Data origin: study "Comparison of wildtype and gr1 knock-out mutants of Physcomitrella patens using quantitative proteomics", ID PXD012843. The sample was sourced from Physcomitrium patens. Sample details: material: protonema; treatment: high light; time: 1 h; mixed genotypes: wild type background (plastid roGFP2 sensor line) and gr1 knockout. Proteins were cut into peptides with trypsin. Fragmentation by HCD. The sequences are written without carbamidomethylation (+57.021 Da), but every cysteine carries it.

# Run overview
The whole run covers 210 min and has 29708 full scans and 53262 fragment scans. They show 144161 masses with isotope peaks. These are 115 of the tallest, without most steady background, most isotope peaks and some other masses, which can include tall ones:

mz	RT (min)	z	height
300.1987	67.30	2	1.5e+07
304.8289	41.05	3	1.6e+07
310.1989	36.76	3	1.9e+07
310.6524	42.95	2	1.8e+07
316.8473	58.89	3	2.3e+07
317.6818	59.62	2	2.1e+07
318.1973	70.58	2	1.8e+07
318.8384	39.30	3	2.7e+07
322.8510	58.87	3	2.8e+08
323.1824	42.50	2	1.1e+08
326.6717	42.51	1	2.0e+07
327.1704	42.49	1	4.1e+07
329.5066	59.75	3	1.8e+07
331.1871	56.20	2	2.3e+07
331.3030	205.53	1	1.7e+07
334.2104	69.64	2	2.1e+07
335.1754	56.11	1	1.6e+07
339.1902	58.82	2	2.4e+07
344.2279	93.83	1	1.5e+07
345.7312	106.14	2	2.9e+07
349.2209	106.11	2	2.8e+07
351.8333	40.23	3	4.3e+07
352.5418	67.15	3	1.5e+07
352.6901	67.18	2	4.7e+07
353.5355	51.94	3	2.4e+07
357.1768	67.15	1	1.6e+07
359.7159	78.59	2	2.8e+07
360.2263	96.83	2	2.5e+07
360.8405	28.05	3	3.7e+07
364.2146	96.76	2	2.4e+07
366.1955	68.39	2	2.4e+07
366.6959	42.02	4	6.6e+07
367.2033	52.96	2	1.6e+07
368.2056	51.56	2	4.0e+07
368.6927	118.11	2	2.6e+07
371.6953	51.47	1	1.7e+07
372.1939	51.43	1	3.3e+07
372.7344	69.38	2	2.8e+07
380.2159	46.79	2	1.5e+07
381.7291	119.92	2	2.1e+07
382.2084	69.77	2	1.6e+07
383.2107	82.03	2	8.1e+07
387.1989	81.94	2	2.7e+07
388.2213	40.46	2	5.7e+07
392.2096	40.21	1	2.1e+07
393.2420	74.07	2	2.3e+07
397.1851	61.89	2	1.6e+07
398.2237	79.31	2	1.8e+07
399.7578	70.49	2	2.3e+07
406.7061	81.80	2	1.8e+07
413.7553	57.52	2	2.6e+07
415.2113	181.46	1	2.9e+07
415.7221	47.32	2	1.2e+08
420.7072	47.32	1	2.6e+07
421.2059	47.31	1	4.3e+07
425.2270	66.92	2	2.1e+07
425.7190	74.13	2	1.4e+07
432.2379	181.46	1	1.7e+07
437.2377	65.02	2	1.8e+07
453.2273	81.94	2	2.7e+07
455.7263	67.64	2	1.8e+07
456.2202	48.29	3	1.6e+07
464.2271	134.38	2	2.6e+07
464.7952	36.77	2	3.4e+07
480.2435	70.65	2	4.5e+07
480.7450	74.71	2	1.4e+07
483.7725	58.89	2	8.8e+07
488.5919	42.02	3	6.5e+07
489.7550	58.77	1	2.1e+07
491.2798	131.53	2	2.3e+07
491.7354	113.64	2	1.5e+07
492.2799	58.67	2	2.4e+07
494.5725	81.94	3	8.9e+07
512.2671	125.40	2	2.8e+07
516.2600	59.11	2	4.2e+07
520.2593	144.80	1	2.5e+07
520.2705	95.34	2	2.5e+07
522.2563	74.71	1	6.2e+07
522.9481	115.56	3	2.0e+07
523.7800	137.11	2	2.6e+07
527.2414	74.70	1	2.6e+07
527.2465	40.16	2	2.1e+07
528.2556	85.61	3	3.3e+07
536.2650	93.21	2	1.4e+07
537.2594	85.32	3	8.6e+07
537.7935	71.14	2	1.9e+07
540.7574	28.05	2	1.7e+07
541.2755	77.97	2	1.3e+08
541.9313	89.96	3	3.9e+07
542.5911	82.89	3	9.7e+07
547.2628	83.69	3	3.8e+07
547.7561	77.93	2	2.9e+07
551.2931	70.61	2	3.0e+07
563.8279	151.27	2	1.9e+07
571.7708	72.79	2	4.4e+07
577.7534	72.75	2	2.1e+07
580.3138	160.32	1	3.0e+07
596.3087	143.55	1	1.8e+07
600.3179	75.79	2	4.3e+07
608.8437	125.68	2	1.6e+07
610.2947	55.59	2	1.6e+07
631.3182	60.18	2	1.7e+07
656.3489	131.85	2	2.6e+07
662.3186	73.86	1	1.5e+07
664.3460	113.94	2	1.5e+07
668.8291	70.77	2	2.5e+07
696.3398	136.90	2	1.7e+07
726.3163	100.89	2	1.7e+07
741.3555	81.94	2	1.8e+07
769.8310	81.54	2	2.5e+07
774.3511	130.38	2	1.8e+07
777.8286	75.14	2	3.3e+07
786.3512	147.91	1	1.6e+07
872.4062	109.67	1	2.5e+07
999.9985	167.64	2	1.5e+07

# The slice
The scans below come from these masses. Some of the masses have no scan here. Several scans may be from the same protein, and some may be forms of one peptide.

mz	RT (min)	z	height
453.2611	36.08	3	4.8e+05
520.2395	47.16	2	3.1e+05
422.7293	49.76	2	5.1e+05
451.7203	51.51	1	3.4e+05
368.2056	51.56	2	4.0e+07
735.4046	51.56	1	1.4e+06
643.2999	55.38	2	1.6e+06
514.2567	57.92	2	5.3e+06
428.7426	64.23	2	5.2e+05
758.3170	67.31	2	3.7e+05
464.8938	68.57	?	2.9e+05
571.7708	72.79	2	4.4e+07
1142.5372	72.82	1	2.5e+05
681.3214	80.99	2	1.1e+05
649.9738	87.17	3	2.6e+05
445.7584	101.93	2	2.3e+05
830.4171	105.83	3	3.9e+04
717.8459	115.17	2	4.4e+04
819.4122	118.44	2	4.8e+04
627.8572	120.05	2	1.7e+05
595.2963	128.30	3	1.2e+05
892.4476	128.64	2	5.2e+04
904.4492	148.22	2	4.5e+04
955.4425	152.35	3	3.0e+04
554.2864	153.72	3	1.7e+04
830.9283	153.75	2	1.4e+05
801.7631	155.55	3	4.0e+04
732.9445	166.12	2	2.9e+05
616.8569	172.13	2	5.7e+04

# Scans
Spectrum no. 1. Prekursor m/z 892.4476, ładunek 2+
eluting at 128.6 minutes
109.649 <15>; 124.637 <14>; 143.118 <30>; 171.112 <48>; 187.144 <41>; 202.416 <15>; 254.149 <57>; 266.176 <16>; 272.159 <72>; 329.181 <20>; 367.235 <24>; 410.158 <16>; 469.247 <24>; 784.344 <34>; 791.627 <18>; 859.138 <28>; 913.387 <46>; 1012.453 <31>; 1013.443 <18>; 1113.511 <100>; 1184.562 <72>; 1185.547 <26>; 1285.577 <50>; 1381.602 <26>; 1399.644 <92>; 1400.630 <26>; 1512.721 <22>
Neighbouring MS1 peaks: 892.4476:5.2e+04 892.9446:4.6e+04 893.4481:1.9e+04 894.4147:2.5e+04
Labelled peaks: 784.344 [y6]; 913.387 [y7 +E]; 1012.453 [y8 +V]; 1113.511 [y9 +T]; 1184.562 [y10 +A]; 1285.577 [y11 +T]; 1399.644 [y12 +N]; 1512.721 [y13 +I]; 171.112 [b2 +GI]; 272.159 [b3 +T]; 1381.602 [y12-H2O]; 254.149 [b3-H2O]; 367.235 [b4-H2O]; 143.118 [a2]; 329.181 [int(TIN)]
Peptide: GITINTATVEYETESR
Match probability: 0.90
Other possibilities: none found

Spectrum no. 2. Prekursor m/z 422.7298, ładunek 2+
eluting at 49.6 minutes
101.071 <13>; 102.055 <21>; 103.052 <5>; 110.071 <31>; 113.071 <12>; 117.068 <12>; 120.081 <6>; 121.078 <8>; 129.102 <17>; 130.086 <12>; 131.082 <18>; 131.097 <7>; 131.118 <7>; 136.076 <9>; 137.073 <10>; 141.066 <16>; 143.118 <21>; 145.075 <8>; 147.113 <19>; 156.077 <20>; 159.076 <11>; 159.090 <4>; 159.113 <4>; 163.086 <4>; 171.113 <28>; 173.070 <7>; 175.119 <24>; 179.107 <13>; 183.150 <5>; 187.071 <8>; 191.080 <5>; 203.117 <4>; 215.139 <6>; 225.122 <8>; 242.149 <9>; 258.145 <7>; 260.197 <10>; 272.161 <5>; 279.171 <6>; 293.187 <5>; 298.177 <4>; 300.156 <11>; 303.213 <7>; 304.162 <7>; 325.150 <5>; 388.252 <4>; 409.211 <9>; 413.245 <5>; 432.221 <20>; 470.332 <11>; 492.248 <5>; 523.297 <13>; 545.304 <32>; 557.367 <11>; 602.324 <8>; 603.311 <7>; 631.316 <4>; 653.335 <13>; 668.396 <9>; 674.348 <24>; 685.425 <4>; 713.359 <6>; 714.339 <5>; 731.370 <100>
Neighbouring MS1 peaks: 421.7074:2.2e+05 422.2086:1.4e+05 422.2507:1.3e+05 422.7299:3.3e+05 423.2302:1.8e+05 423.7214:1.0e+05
Labelled peaks: 175.119 [y1 +R]; 304.162 [y2 +E]; 432.221 [y3 +Q]; 545.304 [y4 +L]; 674.348 [y5 +E]; 731.370 [y6 +G]; 171.113 [b2 +LG]; 300.156 [b3 +E]; 713.359 [y6-H2O]; 714.339 [y6-NH3]; 143.118 [a2]; 272.161 [a3]; 101.071 [Imm-Q]; 102.055 [Imm-E]
Peptide: LGELQER
Match probability: 0.99
Other possibilities: none found

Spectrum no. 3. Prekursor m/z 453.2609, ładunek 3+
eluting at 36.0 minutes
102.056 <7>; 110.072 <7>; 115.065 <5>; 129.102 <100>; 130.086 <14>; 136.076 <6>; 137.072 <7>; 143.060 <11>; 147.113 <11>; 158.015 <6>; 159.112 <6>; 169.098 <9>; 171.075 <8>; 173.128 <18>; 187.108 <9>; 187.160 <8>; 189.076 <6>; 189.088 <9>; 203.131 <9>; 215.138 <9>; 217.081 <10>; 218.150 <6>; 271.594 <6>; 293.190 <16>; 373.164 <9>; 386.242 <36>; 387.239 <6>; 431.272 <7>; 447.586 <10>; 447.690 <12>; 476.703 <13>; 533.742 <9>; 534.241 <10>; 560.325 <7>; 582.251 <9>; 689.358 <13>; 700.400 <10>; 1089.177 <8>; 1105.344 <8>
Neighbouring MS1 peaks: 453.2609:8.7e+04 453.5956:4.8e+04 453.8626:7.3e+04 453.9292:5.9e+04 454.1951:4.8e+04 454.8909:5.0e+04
Labelled peaks: 147.113 [y1 +K]; 218.150 [y2 +A]; 386.242 [y4 +PA]; 293.190 [y6++ +AK]; 700.400 [y7 +D]; 129.102 [y1-H2O]; 130.086 [y1-NH3]; 447.586 [prec-NH3+++]; 102.056 [Imm-E]
Peptide: KLESVTDAKPAAK
Match probability: 0.90
Other possibilities: none found

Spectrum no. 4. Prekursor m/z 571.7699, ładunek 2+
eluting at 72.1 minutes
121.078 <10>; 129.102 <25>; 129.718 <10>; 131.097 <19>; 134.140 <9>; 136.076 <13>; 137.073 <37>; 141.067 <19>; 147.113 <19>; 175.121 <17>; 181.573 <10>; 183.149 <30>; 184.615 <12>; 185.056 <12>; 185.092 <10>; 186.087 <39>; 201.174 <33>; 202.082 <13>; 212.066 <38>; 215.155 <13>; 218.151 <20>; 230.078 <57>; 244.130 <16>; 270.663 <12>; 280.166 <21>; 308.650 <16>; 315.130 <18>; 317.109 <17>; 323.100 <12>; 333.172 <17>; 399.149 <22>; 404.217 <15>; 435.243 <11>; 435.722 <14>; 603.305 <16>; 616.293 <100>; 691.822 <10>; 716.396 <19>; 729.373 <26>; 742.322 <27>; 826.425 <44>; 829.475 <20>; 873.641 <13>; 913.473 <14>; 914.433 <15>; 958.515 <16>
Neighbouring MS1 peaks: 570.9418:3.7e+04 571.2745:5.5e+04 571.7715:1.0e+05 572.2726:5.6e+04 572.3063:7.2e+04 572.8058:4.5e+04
Labelled peaks: 147.113 [y1 +K]; 218.151 [y2 +A]; 333.172 [y3 +D]; 404.217 [y4 +A]; 616.293 [y6 +PD]; 308.650 [y6++]; 729.373 [y7 +L]; 826.425 [y8 +P]; 913.473 [y9 +S]; 230.078 [b2 +DN]; 317.109 [b3 +S]; 129.102 [y1-H2O]; 212.066 [b2-H2O]; 202.082 [a2]; 185.092 [int(SP)]; 399.149 [int(PDAD)]
Peptide: DNSPLPDADAK
Match probability: 0.99
Other possibilities: none found

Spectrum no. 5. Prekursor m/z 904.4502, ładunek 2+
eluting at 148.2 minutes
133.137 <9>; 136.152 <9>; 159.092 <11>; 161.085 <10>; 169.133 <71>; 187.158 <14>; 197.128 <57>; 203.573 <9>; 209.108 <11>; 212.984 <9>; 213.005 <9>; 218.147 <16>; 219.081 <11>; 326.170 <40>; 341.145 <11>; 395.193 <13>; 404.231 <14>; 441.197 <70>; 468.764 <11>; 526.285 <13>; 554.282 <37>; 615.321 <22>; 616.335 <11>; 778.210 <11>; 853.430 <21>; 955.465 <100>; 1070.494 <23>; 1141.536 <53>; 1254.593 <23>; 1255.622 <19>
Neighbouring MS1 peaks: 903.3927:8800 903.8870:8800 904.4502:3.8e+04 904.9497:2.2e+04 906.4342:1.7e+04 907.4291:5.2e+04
Labelled peaks: 218.147 [y2 +AK]; 404.231 [y3 +W]; 615.321 [y5 +PN]; 955.465 [y8 +PEN]; 1070.494 [y9 +D]; 1141.536 [y10 +A]; 1254.593 [y11 +L]; 197.128 [b2 +PV]; 326.170 [b3 +E]; 441.197 [b4 +D]; 554.282 [b5 +L]; 853.430 [b8 +LAD]; 169.133 [a2]; 526.285 [a5]; 341.145 [int(PEN)]; 159.092 [Imm-W]
Peptide: PVEDLLADPENPNWAK
Match probability: 0.99
Other possibilities: none found

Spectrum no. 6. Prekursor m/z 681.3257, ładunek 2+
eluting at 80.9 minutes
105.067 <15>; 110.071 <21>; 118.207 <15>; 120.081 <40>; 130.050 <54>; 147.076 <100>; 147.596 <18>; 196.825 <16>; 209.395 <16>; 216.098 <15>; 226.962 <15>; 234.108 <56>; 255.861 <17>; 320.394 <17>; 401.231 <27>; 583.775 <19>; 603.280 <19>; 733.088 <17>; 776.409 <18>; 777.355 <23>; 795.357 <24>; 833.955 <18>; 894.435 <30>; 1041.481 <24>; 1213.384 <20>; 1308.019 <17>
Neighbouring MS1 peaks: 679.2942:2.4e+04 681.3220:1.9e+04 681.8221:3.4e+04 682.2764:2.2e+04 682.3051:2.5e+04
Labelled peaks: 147.076 [y1 +Q]; 234.108 [y2 +S]; 795.357 [b7]; 894.435 [b8 +V]; 1041.481 [b9 +F]; 130.050 [y1-NH3]; 216.098 [y2-H2O]; 777.355 [b7-H2O]; 110.071 [Imm-H]; 120.081 [Imm-F]
Peptide: EAIHQSEVFSSQ
Match probability: 0.80
Other possibilities: something else [0.20]

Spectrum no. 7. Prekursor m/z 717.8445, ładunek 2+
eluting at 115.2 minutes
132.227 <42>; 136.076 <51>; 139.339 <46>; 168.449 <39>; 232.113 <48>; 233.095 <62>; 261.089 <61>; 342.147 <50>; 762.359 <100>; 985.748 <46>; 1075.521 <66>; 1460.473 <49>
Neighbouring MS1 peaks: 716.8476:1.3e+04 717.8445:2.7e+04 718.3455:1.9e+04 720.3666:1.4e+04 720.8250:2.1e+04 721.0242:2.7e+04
Labelled peaks: 762.359 [y8]; 1075.521 [y11 +EAL]; 261.089 [b2 +EM]; 342.147 [b3-H2O]; 233.095 [a2]
Peptide: EMVEALGEVGGDTK
Match probability: 0.60
Other possibilities: something else [0.40]

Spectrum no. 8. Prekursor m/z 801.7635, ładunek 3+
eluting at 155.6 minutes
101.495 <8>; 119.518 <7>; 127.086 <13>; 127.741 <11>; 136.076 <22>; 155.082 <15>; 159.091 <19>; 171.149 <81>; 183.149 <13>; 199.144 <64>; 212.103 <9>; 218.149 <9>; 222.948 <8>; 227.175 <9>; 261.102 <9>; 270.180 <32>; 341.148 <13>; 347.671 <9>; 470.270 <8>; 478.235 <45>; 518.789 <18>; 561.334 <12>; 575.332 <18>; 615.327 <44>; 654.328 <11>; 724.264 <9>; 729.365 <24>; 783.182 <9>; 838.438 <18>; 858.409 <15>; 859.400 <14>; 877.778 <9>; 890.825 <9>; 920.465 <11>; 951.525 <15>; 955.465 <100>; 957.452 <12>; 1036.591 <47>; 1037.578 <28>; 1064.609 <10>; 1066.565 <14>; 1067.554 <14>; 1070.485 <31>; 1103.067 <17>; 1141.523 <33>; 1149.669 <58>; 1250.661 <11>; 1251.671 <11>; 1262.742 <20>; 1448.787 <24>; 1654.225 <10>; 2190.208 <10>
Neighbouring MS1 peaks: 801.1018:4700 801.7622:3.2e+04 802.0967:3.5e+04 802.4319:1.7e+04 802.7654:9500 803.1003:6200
Compared with scan 5, this peptide measures about 595.38 Da heavier. Recurring here: that scan's y2, y5, y8, y9 and y10. Moved by the same mass: that scan's b5 to 1149.669 (b11 here).
Labelled peaks: 218.149 [y2 +AK]; 615.327 [y5 +PNW]; 729.365 [y6 +N]; 858.409 [y7 +E]; 955.465 [y8 +P]; 478.235 [y8++]; 1070.485 [y9 +D]; 1141.523 [y10 +A]; 1067.554 [y19++]; 1103.067 [y20++ +A]; 199.144 [b2 +VV]; 270.180 [b3 +A]; 518.789 [b10++]; 1149.669 [b11 +L]; 575.332 [b11++]; 1262.742 [b12 +L]; 171.149 [a2]; 212.103 [int(NP)]; 227.175 [int(LL)]; 159.091 [Imm-W]
Peptide: VVAIGRPVEDLLADPENPNWAK
Match probability: 0.99
Other possibilities: none found

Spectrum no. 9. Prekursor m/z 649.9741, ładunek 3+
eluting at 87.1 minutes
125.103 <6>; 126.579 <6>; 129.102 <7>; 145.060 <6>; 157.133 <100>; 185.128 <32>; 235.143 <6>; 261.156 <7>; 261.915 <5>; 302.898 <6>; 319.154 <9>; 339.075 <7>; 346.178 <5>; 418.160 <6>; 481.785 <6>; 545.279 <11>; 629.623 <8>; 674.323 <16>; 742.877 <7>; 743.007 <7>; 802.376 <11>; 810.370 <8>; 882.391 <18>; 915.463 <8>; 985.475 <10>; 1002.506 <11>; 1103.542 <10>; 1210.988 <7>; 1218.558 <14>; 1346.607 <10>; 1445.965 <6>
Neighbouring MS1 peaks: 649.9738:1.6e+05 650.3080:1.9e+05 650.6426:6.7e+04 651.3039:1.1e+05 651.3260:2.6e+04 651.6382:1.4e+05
Labelled peaks: 261.156 [y2 +NK]; 545.279 [y4 +HF]; 674.323 [y5 +E]; 802.376 [y6 +Q]; 915.463 [y7 +L]; 1002.506 [y8 +S]; 1103.542 [y9 +T]; 1218.558 [y10 +D]; 1346.607 [y12 +GA]; 810.370 [y15++ +GSE]; 882.391 [y17++ +GS]; 185.128 [b2 +AI]; 129.102 [y1-H2O]; 985.475 [y8-NH3]; 157.133 [a2]; 145.060 [int(GS)]
Peptide: AIGSGSEGADTSLQEHFNK
Match probability: 0.99
Other possibilities: none found

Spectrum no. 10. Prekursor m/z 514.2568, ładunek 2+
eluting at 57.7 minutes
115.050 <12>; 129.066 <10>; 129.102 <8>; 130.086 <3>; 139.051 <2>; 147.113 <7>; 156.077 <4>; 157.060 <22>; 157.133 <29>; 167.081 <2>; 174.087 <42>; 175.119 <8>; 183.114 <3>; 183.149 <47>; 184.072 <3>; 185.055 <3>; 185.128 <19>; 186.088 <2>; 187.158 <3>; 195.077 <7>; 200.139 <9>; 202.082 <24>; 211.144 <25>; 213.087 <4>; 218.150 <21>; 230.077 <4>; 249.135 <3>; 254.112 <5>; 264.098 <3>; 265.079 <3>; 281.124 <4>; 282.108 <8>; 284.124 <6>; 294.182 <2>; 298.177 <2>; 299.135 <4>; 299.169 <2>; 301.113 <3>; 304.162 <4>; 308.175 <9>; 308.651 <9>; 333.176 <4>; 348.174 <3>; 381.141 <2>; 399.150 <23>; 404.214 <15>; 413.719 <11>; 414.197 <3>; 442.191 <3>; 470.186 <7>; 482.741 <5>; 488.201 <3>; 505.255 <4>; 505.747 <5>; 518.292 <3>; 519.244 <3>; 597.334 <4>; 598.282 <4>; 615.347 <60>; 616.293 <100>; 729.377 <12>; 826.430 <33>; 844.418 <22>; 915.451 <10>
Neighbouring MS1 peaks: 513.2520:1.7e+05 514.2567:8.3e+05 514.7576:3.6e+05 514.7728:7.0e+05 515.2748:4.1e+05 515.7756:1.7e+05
Compared with scan 4, the neutral mass is about 115.03 Da lighter. Shared peaks include scan 4's y1, y2, y3, y4, y6, y6++, y7 and y8. Moved by the same mass: that scan's b3 to 202.082 (b2 here).
Labelled peaks: 147.113 [y1 +K]; 218.150 [y2 +A]; 333.176 [y3 +D]; 404.214 [y4 +A]; 519.244 [y5 +D]; 616.293 [y6 +P]; 308.651 [y6++]; 729.377 [y7 +L]; 826.430 [y8 +P]; 413.719 [y8++]; 202.082 [b2 +NS]; 299.135 [b3 +P]; 129.102 [y1-H2O]; 130.086 [y1-NH3]; 200.139 [y2-H2O]; 598.282 [y6-H2O]; 184.072 [b2-H2O]; 185.055 [b2-NH3]; 281.124 [b3-H2O]; 282.108 [b3-NH3]; 174.087 [a2]; 505.255 [prec-H2O++]; 505.747 [prec-NH3++]; 183.149 [int(PL-CO)]; 211.144 [int(PL)]; 213.087 [int(PD)]; 284.124 [int(PDA)]; 298.177 [int(SPL)]; 399.150 [int(PDAD)]; 470.186 [int(PDADA)]
Peptide: NSPLPDADAK
Match probability: 0.99
Other possibilities: none found

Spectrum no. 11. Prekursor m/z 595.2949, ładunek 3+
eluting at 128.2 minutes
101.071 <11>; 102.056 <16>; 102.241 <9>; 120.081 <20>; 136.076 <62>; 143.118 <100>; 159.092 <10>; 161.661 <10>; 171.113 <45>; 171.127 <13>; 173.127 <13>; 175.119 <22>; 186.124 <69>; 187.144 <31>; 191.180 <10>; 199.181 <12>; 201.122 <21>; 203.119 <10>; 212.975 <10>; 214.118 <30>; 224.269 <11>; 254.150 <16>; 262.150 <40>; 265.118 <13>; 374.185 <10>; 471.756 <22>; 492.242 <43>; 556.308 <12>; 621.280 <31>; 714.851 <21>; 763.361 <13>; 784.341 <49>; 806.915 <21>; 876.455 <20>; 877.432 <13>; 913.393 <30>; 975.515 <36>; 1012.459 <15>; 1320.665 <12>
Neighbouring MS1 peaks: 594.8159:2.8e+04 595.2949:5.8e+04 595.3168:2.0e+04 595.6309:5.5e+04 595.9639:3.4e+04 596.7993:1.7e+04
Same neutral mass as scan 1, at another charge and at about the same time. The peaks in common include that scan's b2, y6, y7 and y8.
Labelled peaks: 175.119 [y1 +R]; 262.150 [y2 +S]; 492.242 [y4 +TE]; 621.280 [y5 +E]; 784.341 [y6 +Y]; 913.393 [y7 +E]; 1012.459 [y8 +V]; 171.113 [b2 +GI]; 254.150 [b3-H2O]; 143.118 [a2]; 173.127 [int(TV-CO)]; 201.122 [int(TV)]; 102.056 [Imm-E]; 136.076 [Imm-Y]
Peptide: GITINTATVEYETESR
Match probability: 0.99
Other possibilities: none found

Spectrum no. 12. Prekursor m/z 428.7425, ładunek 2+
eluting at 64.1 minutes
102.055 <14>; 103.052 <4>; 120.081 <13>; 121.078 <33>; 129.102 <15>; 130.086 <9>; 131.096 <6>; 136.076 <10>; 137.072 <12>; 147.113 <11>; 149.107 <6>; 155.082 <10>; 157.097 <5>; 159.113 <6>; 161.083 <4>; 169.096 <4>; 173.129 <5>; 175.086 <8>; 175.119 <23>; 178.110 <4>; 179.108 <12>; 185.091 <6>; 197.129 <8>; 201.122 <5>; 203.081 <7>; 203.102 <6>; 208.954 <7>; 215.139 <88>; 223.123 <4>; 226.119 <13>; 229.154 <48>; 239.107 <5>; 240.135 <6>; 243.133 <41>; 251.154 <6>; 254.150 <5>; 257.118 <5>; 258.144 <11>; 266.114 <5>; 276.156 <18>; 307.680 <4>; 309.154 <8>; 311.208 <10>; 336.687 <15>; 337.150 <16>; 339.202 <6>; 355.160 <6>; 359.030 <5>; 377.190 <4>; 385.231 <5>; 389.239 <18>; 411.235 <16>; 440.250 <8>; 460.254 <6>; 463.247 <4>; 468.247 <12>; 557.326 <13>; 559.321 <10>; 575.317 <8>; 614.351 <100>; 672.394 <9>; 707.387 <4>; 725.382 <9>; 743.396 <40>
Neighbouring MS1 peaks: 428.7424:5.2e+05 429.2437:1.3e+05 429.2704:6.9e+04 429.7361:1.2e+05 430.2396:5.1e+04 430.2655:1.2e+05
Labelled peaks: 147.113 [y1 +K]; 276.156 [y2 +E]; 389.239 [y3 +L]; 557.326 [y5 +PA]; 614.351 [y6 +G]; 307.680 [y6++]; 743.396 [y7 +E]; 243.133 [b2 +LE]; 468.247 [b5 +GPA]; 129.102 [y1-H2O]; 130.086 [y1-NH3]; 258.144 [y2-H2O]; 725.382 [y7-H2O]; 215.139 [a2]; 440.250 [a5]; 155.082 [int(GP)]; 169.096 [int(PA)]; 226.119 [int(GPA)]; 339.202 [int(GPAL)]; 355.160 [int(EGPA)]; 102.055 [Imm-E]
Peptide: LEGPALEK
Match probability: 0.99
Other possibilities: none found

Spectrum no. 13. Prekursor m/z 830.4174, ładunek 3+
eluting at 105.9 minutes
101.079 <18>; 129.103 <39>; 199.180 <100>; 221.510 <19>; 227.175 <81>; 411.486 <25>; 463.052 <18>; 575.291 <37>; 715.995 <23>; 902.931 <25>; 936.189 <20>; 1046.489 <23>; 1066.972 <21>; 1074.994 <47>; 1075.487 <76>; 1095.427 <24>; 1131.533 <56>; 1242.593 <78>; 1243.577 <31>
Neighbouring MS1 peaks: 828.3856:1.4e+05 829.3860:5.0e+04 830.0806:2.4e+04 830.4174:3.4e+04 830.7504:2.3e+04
Labelled peaks: 575.291 [y5]; 1242.593 [y12]; 1046.489 [y20++]; 1074.994 [y21++ +G]; 1131.533 [y22++ +I]; 227.175 [b2 +II]; 199.180 [a2]; 1075.487 [y21++ M+1]
Peptide: IIIGCQSGGTMKPSPSLADGQQSR isolated at M+1
Match probability: 0.60
Other possibilities: something else [0.40]

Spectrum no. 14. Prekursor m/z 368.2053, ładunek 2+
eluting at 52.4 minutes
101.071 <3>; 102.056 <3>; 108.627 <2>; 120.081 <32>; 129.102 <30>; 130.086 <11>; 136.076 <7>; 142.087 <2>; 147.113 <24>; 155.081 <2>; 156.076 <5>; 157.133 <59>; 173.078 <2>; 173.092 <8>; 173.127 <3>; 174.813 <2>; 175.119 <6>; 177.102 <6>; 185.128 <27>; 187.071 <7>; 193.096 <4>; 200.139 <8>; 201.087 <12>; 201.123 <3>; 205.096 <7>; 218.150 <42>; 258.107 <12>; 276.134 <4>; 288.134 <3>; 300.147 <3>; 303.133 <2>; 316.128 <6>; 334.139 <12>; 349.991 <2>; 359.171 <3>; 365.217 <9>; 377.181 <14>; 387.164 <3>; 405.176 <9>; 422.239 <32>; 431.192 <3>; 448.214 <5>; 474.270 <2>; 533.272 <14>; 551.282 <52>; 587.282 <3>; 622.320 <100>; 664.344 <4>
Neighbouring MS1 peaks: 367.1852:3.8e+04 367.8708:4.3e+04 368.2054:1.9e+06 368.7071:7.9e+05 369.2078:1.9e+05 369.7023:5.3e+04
Labelled peaks: 147.113 [y1 +K]; 218.150 [y2 +A]; 365.217 [y3 +F]; 422.239 [y4 +G]; 551.282 [y5 +E]; 622.320 [y6 +A]; 185.128 [b2 +IA]; 129.102 [y1-H2O]; 130.086 [y1-NH3]; 200.139 [y2-H2O]; 201.123 [y2-NH3]; 533.272 [y5-H2O]; 157.133 [a2]; 173.092 [int(AE-CO)]; 177.102 [int(GF-CO)]; 187.071 [int(EG)]; 201.087 [int(AE)]; 205.096 [int(GF)]; 258.107 [int(AEG)]; 276.134 [int(GFA)]; 316.128 [int(EGF-H2O)]; 334.139 [int(EGF)]; 405.176 [int(AEGF)]; 102.056 [Imm-E]; 120.081 [Imm-F]
Peptide: IAEGFAK
Match probability: 0.99
Other possibilities: none found

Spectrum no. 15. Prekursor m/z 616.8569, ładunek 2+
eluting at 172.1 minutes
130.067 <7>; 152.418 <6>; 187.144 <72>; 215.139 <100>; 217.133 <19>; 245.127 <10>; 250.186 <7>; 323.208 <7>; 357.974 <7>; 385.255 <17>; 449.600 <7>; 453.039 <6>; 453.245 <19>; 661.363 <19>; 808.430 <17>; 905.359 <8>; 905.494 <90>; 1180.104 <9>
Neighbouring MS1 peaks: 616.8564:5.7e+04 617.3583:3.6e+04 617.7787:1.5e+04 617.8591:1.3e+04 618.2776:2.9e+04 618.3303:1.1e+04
Labelled peaks: 385.255 [y3 +PIR]; 661.363 [y5 +FE]; 808.430 [y6 +F]; 905.494 [y7 +P]; 453.245 [y7++]; 215.139 [b2 +TL]; 187.144 [a2]; 217.133 [int(PF-CO)]; 245.127 [int(PF)]
Peptide: TLIPFFEPIR
Match probability: 0.99
Other possibilities: none found

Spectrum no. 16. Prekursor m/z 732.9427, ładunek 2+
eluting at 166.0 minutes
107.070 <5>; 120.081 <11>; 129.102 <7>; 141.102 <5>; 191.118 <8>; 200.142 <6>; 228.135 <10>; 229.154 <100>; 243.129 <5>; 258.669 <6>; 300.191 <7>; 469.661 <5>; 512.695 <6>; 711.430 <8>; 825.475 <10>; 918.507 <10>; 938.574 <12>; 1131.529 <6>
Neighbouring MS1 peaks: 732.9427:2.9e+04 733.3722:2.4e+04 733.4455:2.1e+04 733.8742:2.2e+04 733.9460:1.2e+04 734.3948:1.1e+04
Labelled peaks: 229.154 [y2 +PL]; 300.191 [y3 +A]; 711.430 [b6]; 825.475 [b7 +N]; 938.574 [b8 +I]; 228.135 [int(VQ)]
Peptide: KEVQLINIINAPL
Match probability: 0.90
Other possibilities: none found

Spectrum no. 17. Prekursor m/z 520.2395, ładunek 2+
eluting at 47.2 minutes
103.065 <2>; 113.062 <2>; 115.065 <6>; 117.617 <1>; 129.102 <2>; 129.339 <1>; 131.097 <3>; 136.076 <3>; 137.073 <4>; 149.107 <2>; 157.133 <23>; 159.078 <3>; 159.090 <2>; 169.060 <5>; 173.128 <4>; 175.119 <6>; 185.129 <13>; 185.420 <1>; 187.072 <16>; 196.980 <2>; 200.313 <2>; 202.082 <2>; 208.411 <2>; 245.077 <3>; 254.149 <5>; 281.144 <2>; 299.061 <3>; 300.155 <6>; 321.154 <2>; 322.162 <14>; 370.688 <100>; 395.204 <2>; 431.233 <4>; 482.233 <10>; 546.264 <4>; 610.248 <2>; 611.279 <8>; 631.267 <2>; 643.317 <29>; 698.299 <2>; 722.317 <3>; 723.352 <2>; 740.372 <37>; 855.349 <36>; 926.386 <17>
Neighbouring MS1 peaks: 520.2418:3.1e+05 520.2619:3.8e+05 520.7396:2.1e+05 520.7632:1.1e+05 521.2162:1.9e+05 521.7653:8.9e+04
Labelled peaks: 175.119 [y1 +R]; 395.204 [y3 +GY]; 482.233 [y4 +S]; 611.279 [y5 +E]; 855.349 [y7 +DE]; 926.386 [y8 +A]; 185.129 [b2 +LA]; 300.155 [b3 +D]; 321.154 [y2-NH3]; 722.317 [y6-H2O]; 157.133 [a2]; 136.076 [Imm-Y]
Peptide: LADEESGYR
Match probability: 0.99
Other possibilities: none found
Likely also present: EGIPPDQQR, charge 2, m/z 520.26; its peaks: 187.072 [b2]; 431.233 [y3]; 546.264 [y4]; 643.317 [y5]; 740.372 [y6]

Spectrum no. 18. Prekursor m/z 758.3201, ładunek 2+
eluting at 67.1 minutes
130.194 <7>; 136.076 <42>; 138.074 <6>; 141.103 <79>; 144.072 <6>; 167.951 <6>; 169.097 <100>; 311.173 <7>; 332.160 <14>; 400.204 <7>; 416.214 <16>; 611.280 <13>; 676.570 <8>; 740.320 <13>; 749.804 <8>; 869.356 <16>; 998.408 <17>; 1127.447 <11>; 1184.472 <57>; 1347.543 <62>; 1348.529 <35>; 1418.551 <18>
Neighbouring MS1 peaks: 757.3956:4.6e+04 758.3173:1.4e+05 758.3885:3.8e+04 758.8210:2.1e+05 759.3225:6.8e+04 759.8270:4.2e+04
Labelled peaks: 611.280 [y5]; 740.320 [y6 +E]; 869.356 [y7 +E]; 998.408 [y8 +E]; 1127.447 [y9 +E]; 1184.472 [y10 +G]; 1347.543 [y11 +Y]; 1418.551 [y12 +A]; 169.097 [b2 +PA]; 332.160 [b3 +Y]; 141.103 [a2]; 749.804 [prec-NH3++]; 136.076 [Imm-Y]
Peptide: PAYGEEEEESGYR
Match probability: 0.99
Other possibilities: none found

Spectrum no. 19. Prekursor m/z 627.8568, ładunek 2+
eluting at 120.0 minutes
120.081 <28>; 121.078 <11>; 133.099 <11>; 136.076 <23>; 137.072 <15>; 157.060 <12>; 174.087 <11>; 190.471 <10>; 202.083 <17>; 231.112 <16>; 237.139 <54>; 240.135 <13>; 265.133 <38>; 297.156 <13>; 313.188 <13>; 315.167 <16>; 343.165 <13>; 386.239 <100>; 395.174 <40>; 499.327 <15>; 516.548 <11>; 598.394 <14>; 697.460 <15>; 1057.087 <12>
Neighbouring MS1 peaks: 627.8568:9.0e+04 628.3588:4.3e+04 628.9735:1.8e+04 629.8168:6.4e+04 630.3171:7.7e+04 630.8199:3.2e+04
Labelled peaks: 386.239 [y4]; 499.327 [y5 +I]; 598.394 [y6 +V]; 697.460 [y7 +V]; 202.083 [b2 +NS]; 315.167 [b3 +L]; 297.156 [b3-H2O]; 174.087 [a2]; 240.135 [int(PAA)]; 313.188 [int(NVV)]
Peptide: NSLENVVIPAAK
Match probability: 0.99
Other possibilities: none found

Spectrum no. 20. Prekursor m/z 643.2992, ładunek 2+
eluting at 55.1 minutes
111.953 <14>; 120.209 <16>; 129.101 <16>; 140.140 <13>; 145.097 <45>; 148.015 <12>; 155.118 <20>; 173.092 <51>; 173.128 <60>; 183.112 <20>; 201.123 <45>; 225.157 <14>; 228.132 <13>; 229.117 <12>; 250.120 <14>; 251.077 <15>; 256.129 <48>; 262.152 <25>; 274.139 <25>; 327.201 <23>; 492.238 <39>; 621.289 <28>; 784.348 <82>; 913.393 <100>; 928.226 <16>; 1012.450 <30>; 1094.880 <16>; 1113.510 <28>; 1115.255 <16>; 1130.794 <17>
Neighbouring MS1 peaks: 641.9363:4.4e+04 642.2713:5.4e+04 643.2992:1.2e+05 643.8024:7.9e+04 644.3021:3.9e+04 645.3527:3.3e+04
Relative to scan 11, the neutral mass is about 498.28 Da lighter. The peaks in common include that scan's y2, y4, y5, y6, y7 and y8.
Labelled peaks: 262.152 [y2 +SR]; 492.238 [y4 +TE]; 621.289 [y5 +E]; 784.348 [y6 +Y]; 913.393 [y7 +E]; 1012.450 [y8 +V]; 1113.510 [y9 +T]; 173.092 [b2 +TA]; 274.139 [b3 +T]; 256.129 [b3-H2O]; 145.097 [a2]; 173.128 [int(TV-CO)]; 183.112 [int(TV-H2O)]; 201.123 [int(TV)]; 229.117 [int(VE)]
Peptide: TATVEYETESR
Match probability: 0.99
Other possibilities: none found

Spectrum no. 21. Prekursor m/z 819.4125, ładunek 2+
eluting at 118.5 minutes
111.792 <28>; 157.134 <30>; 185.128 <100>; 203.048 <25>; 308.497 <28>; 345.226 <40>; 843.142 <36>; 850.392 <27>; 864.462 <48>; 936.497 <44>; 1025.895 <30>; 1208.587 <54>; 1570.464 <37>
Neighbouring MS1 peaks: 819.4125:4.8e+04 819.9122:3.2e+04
Labelled peaks: 345.226 [y3 +GLR]; 864.462 [y7]; 1208.587 [y11]; 185.128 [b2 +AL]; 157.134 [a2]
Peptide: ALASSGSEANYELGLR
Match probability: 0.90
Other possibilities: none found

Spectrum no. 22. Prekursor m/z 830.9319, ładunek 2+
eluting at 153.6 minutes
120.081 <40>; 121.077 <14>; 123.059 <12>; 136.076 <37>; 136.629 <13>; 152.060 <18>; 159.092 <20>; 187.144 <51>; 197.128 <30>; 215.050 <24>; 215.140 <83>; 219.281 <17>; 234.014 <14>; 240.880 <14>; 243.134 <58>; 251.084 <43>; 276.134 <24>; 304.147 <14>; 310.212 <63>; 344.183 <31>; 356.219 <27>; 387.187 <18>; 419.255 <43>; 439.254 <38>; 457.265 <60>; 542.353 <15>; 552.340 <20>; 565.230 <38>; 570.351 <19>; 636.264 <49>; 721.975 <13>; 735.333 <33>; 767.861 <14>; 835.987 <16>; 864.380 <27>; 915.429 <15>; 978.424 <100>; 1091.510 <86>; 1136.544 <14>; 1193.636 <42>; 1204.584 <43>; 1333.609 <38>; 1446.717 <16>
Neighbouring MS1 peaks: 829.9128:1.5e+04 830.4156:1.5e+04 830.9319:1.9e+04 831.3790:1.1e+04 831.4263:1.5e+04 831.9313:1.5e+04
Labelled peaks: 565.230 [y4]; 636.264 [y5 +A]; 735.333 [y6 +V]; 864.380 [y7 +E]; 978.424 [y8 +N]; 1091.510 [y9 +I]; 1204.584 [y10 +L]; 1446.717 [y12 +IE]; 215.140 [b2 +LT]; 457.265 [b4 +IE]; 570.351 [b5 +L]; 387.187 [y3-H2O]; 197.128 [b2-H2O]; 310.212 [b3-H2O]; 439.254 [b4-H2O]; 552.340 [b5-H2O]; 187.144 [a2]; 542.353 [a5]; 243.134 [int(IE)]; 344.183 [int(TIE)]; 356.219 [int(IEL)]
Peptide: LTIELINEVACEEK
Match probability: 0.99
Other possibilities: none found

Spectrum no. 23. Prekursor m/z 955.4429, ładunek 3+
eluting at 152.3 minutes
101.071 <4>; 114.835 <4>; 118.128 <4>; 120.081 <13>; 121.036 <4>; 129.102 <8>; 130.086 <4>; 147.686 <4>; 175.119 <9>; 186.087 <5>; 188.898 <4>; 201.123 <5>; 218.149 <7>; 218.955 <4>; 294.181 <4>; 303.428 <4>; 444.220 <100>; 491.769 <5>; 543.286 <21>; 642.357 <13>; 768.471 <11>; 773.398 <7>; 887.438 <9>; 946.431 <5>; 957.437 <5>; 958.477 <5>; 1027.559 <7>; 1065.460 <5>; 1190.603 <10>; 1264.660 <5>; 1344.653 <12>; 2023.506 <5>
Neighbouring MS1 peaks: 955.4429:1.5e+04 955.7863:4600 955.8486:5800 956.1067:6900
Labelled peaks: 175.119 [y1 +R]; 444.220 [y4 +PGD]; 543.286 [y5 +V]; 642.357 [y6 +V]; 773.398 [y7 +M]; 887.438 [y8 +N]; 958.477 [y9 +A]; 186.087 [int(QG)]; 201.123 [int(LS)]; 101.071 [Imm-Q]
Peptide: TTDCTGGILSIQTDQGEEANMVVPGDR
Match probability: 0.90
Other possibilities: none found

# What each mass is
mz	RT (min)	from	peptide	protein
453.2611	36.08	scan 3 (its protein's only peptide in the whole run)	KLESVTDAKPAAK	Cytochrome b5 heme-binding domain-containing protein (A0A7I4CBJ3) (rests on one peptide)
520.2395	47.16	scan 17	LADEESGYR	Uncharacterized protein (A0A2K1JBL5)
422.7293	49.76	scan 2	LGELQER	Alanine--tRNA ligase (A0A2K1IB12)
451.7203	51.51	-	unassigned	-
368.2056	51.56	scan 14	IAEGFAK	Uncharacterized protein (A0A2K1JIX3)
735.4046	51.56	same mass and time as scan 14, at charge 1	IAEGFAK	Uncharacterized protein (A0A2K1JIX3)
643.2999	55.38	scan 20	TATVEYETESR	Elongation factor Tu (A0A2K1LBF5)
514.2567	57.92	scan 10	NSPLPDADAK	Uncharacterized protein (A0A2K1JIX3)
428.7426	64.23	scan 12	LEGPALEK	Alanine--tRNA ligase (A0A2K1IB12)
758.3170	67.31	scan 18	PAYGEEEEESGYR	Uncharacterized protein (A0A2K1JBL5)
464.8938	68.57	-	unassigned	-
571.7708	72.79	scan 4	DNSPLPDADAK	Uncharacterized protein (A0A2K1JIX3)
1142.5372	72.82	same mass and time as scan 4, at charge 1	DNSPLPDADAK	Uncharacterized protein (A0A2K1JIX3)
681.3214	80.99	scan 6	EAIHQSEVFSSQ (uncertain)	Alanine--tRNA ligase (A0A2K1IB12), if the peptide is right
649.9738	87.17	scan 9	AIGSGSEGADTSLQEHFNK	Proteasome subunit alpha type (A0A7I4BAA2)
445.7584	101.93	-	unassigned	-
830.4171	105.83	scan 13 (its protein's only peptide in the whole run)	IIIGCQSGGTMKPSPSLADGQQSR isolated at M+1 (uncertain)	Rhodanese domain-containing protein (A0A2K1JBZ1), if the peptide is right (rests on one peptide)
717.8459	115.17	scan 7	EMVEALGEVGGDTK (uncertain)	NAD-dependent epimerase/dehydratase domain-containing protein (A0A2K1KM67), if the peptide is right
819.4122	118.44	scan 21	ALASSGSEANYELGLR	NAD-dependent epimerase/dehydratase domain-containing protein (A0A2K1KM67)
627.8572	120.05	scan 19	NSLENVVIPAAK	Alanine--tRNA ligase (A0A2K1IB12)
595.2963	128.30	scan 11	GITINTATVEYETESR	Elongation factor Tu (A0A2K1LBF5)
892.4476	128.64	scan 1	GITINTATVEYETESR	Elongation factor Tu (A0A2K1LBF5)
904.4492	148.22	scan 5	PVEDLLADPENPNWAK	Alanine--tRNA ligase (A0A2K1IB12)
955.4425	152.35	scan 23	TTDCTGGILSIQTDQGEEANMVVPGDR	Elongation factor Tu (A0A2K1LBF5)
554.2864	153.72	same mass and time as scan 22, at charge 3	LTIELINEVACEEK	Elongation factor Tu (A0A2K1LBF5)
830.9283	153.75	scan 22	LTIELINEVACEEK	Elongation factor Tu (A0A2K1LBF5)
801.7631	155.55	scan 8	VVAIGRPVEDLLADPENPNWAK	Alanine--tRNA ligase (A0A2K1IB12)
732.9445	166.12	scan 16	KEVQLINIINAPL	Uncharacterized protein (A0A2K1JIX3)
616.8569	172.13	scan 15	TLIPFFEPIR	Uncharacterized protein (A0A2K1JIX3)

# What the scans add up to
- Scans 1, 11, 20, 22 and 23: 4 peptides of Elongation factor Tu (LOC112286856, A0A2K1LBF5). These scans cover residues 124-139, 411-437 and 440-453 of its 475 residues.
- Scans 2, 5, 8, 12 and 19: 5 peptides of Alanine--tRNA ligase (LOC112278428, A0A2K1IB12). These scans cover residues 708-729, 792-799, 806-817 and 825-831 of its 974 residues. Scan 6 may belong here too.
- Scans 4, 10, 14, 15 and 16: 5 peptides of Uncharacterized protein (LOC112291799, A0A2K1JIX3). These scans cover residues 64-70, 90-100, 128-137 and 218-230 of its 543 residues.
- Scans 17 and 18: 2 peptides of Uncharacterized protein (LOC112292478, A0A2K1JBL5). These scans cover residues 34-42 and 122-134 of its 338 residues.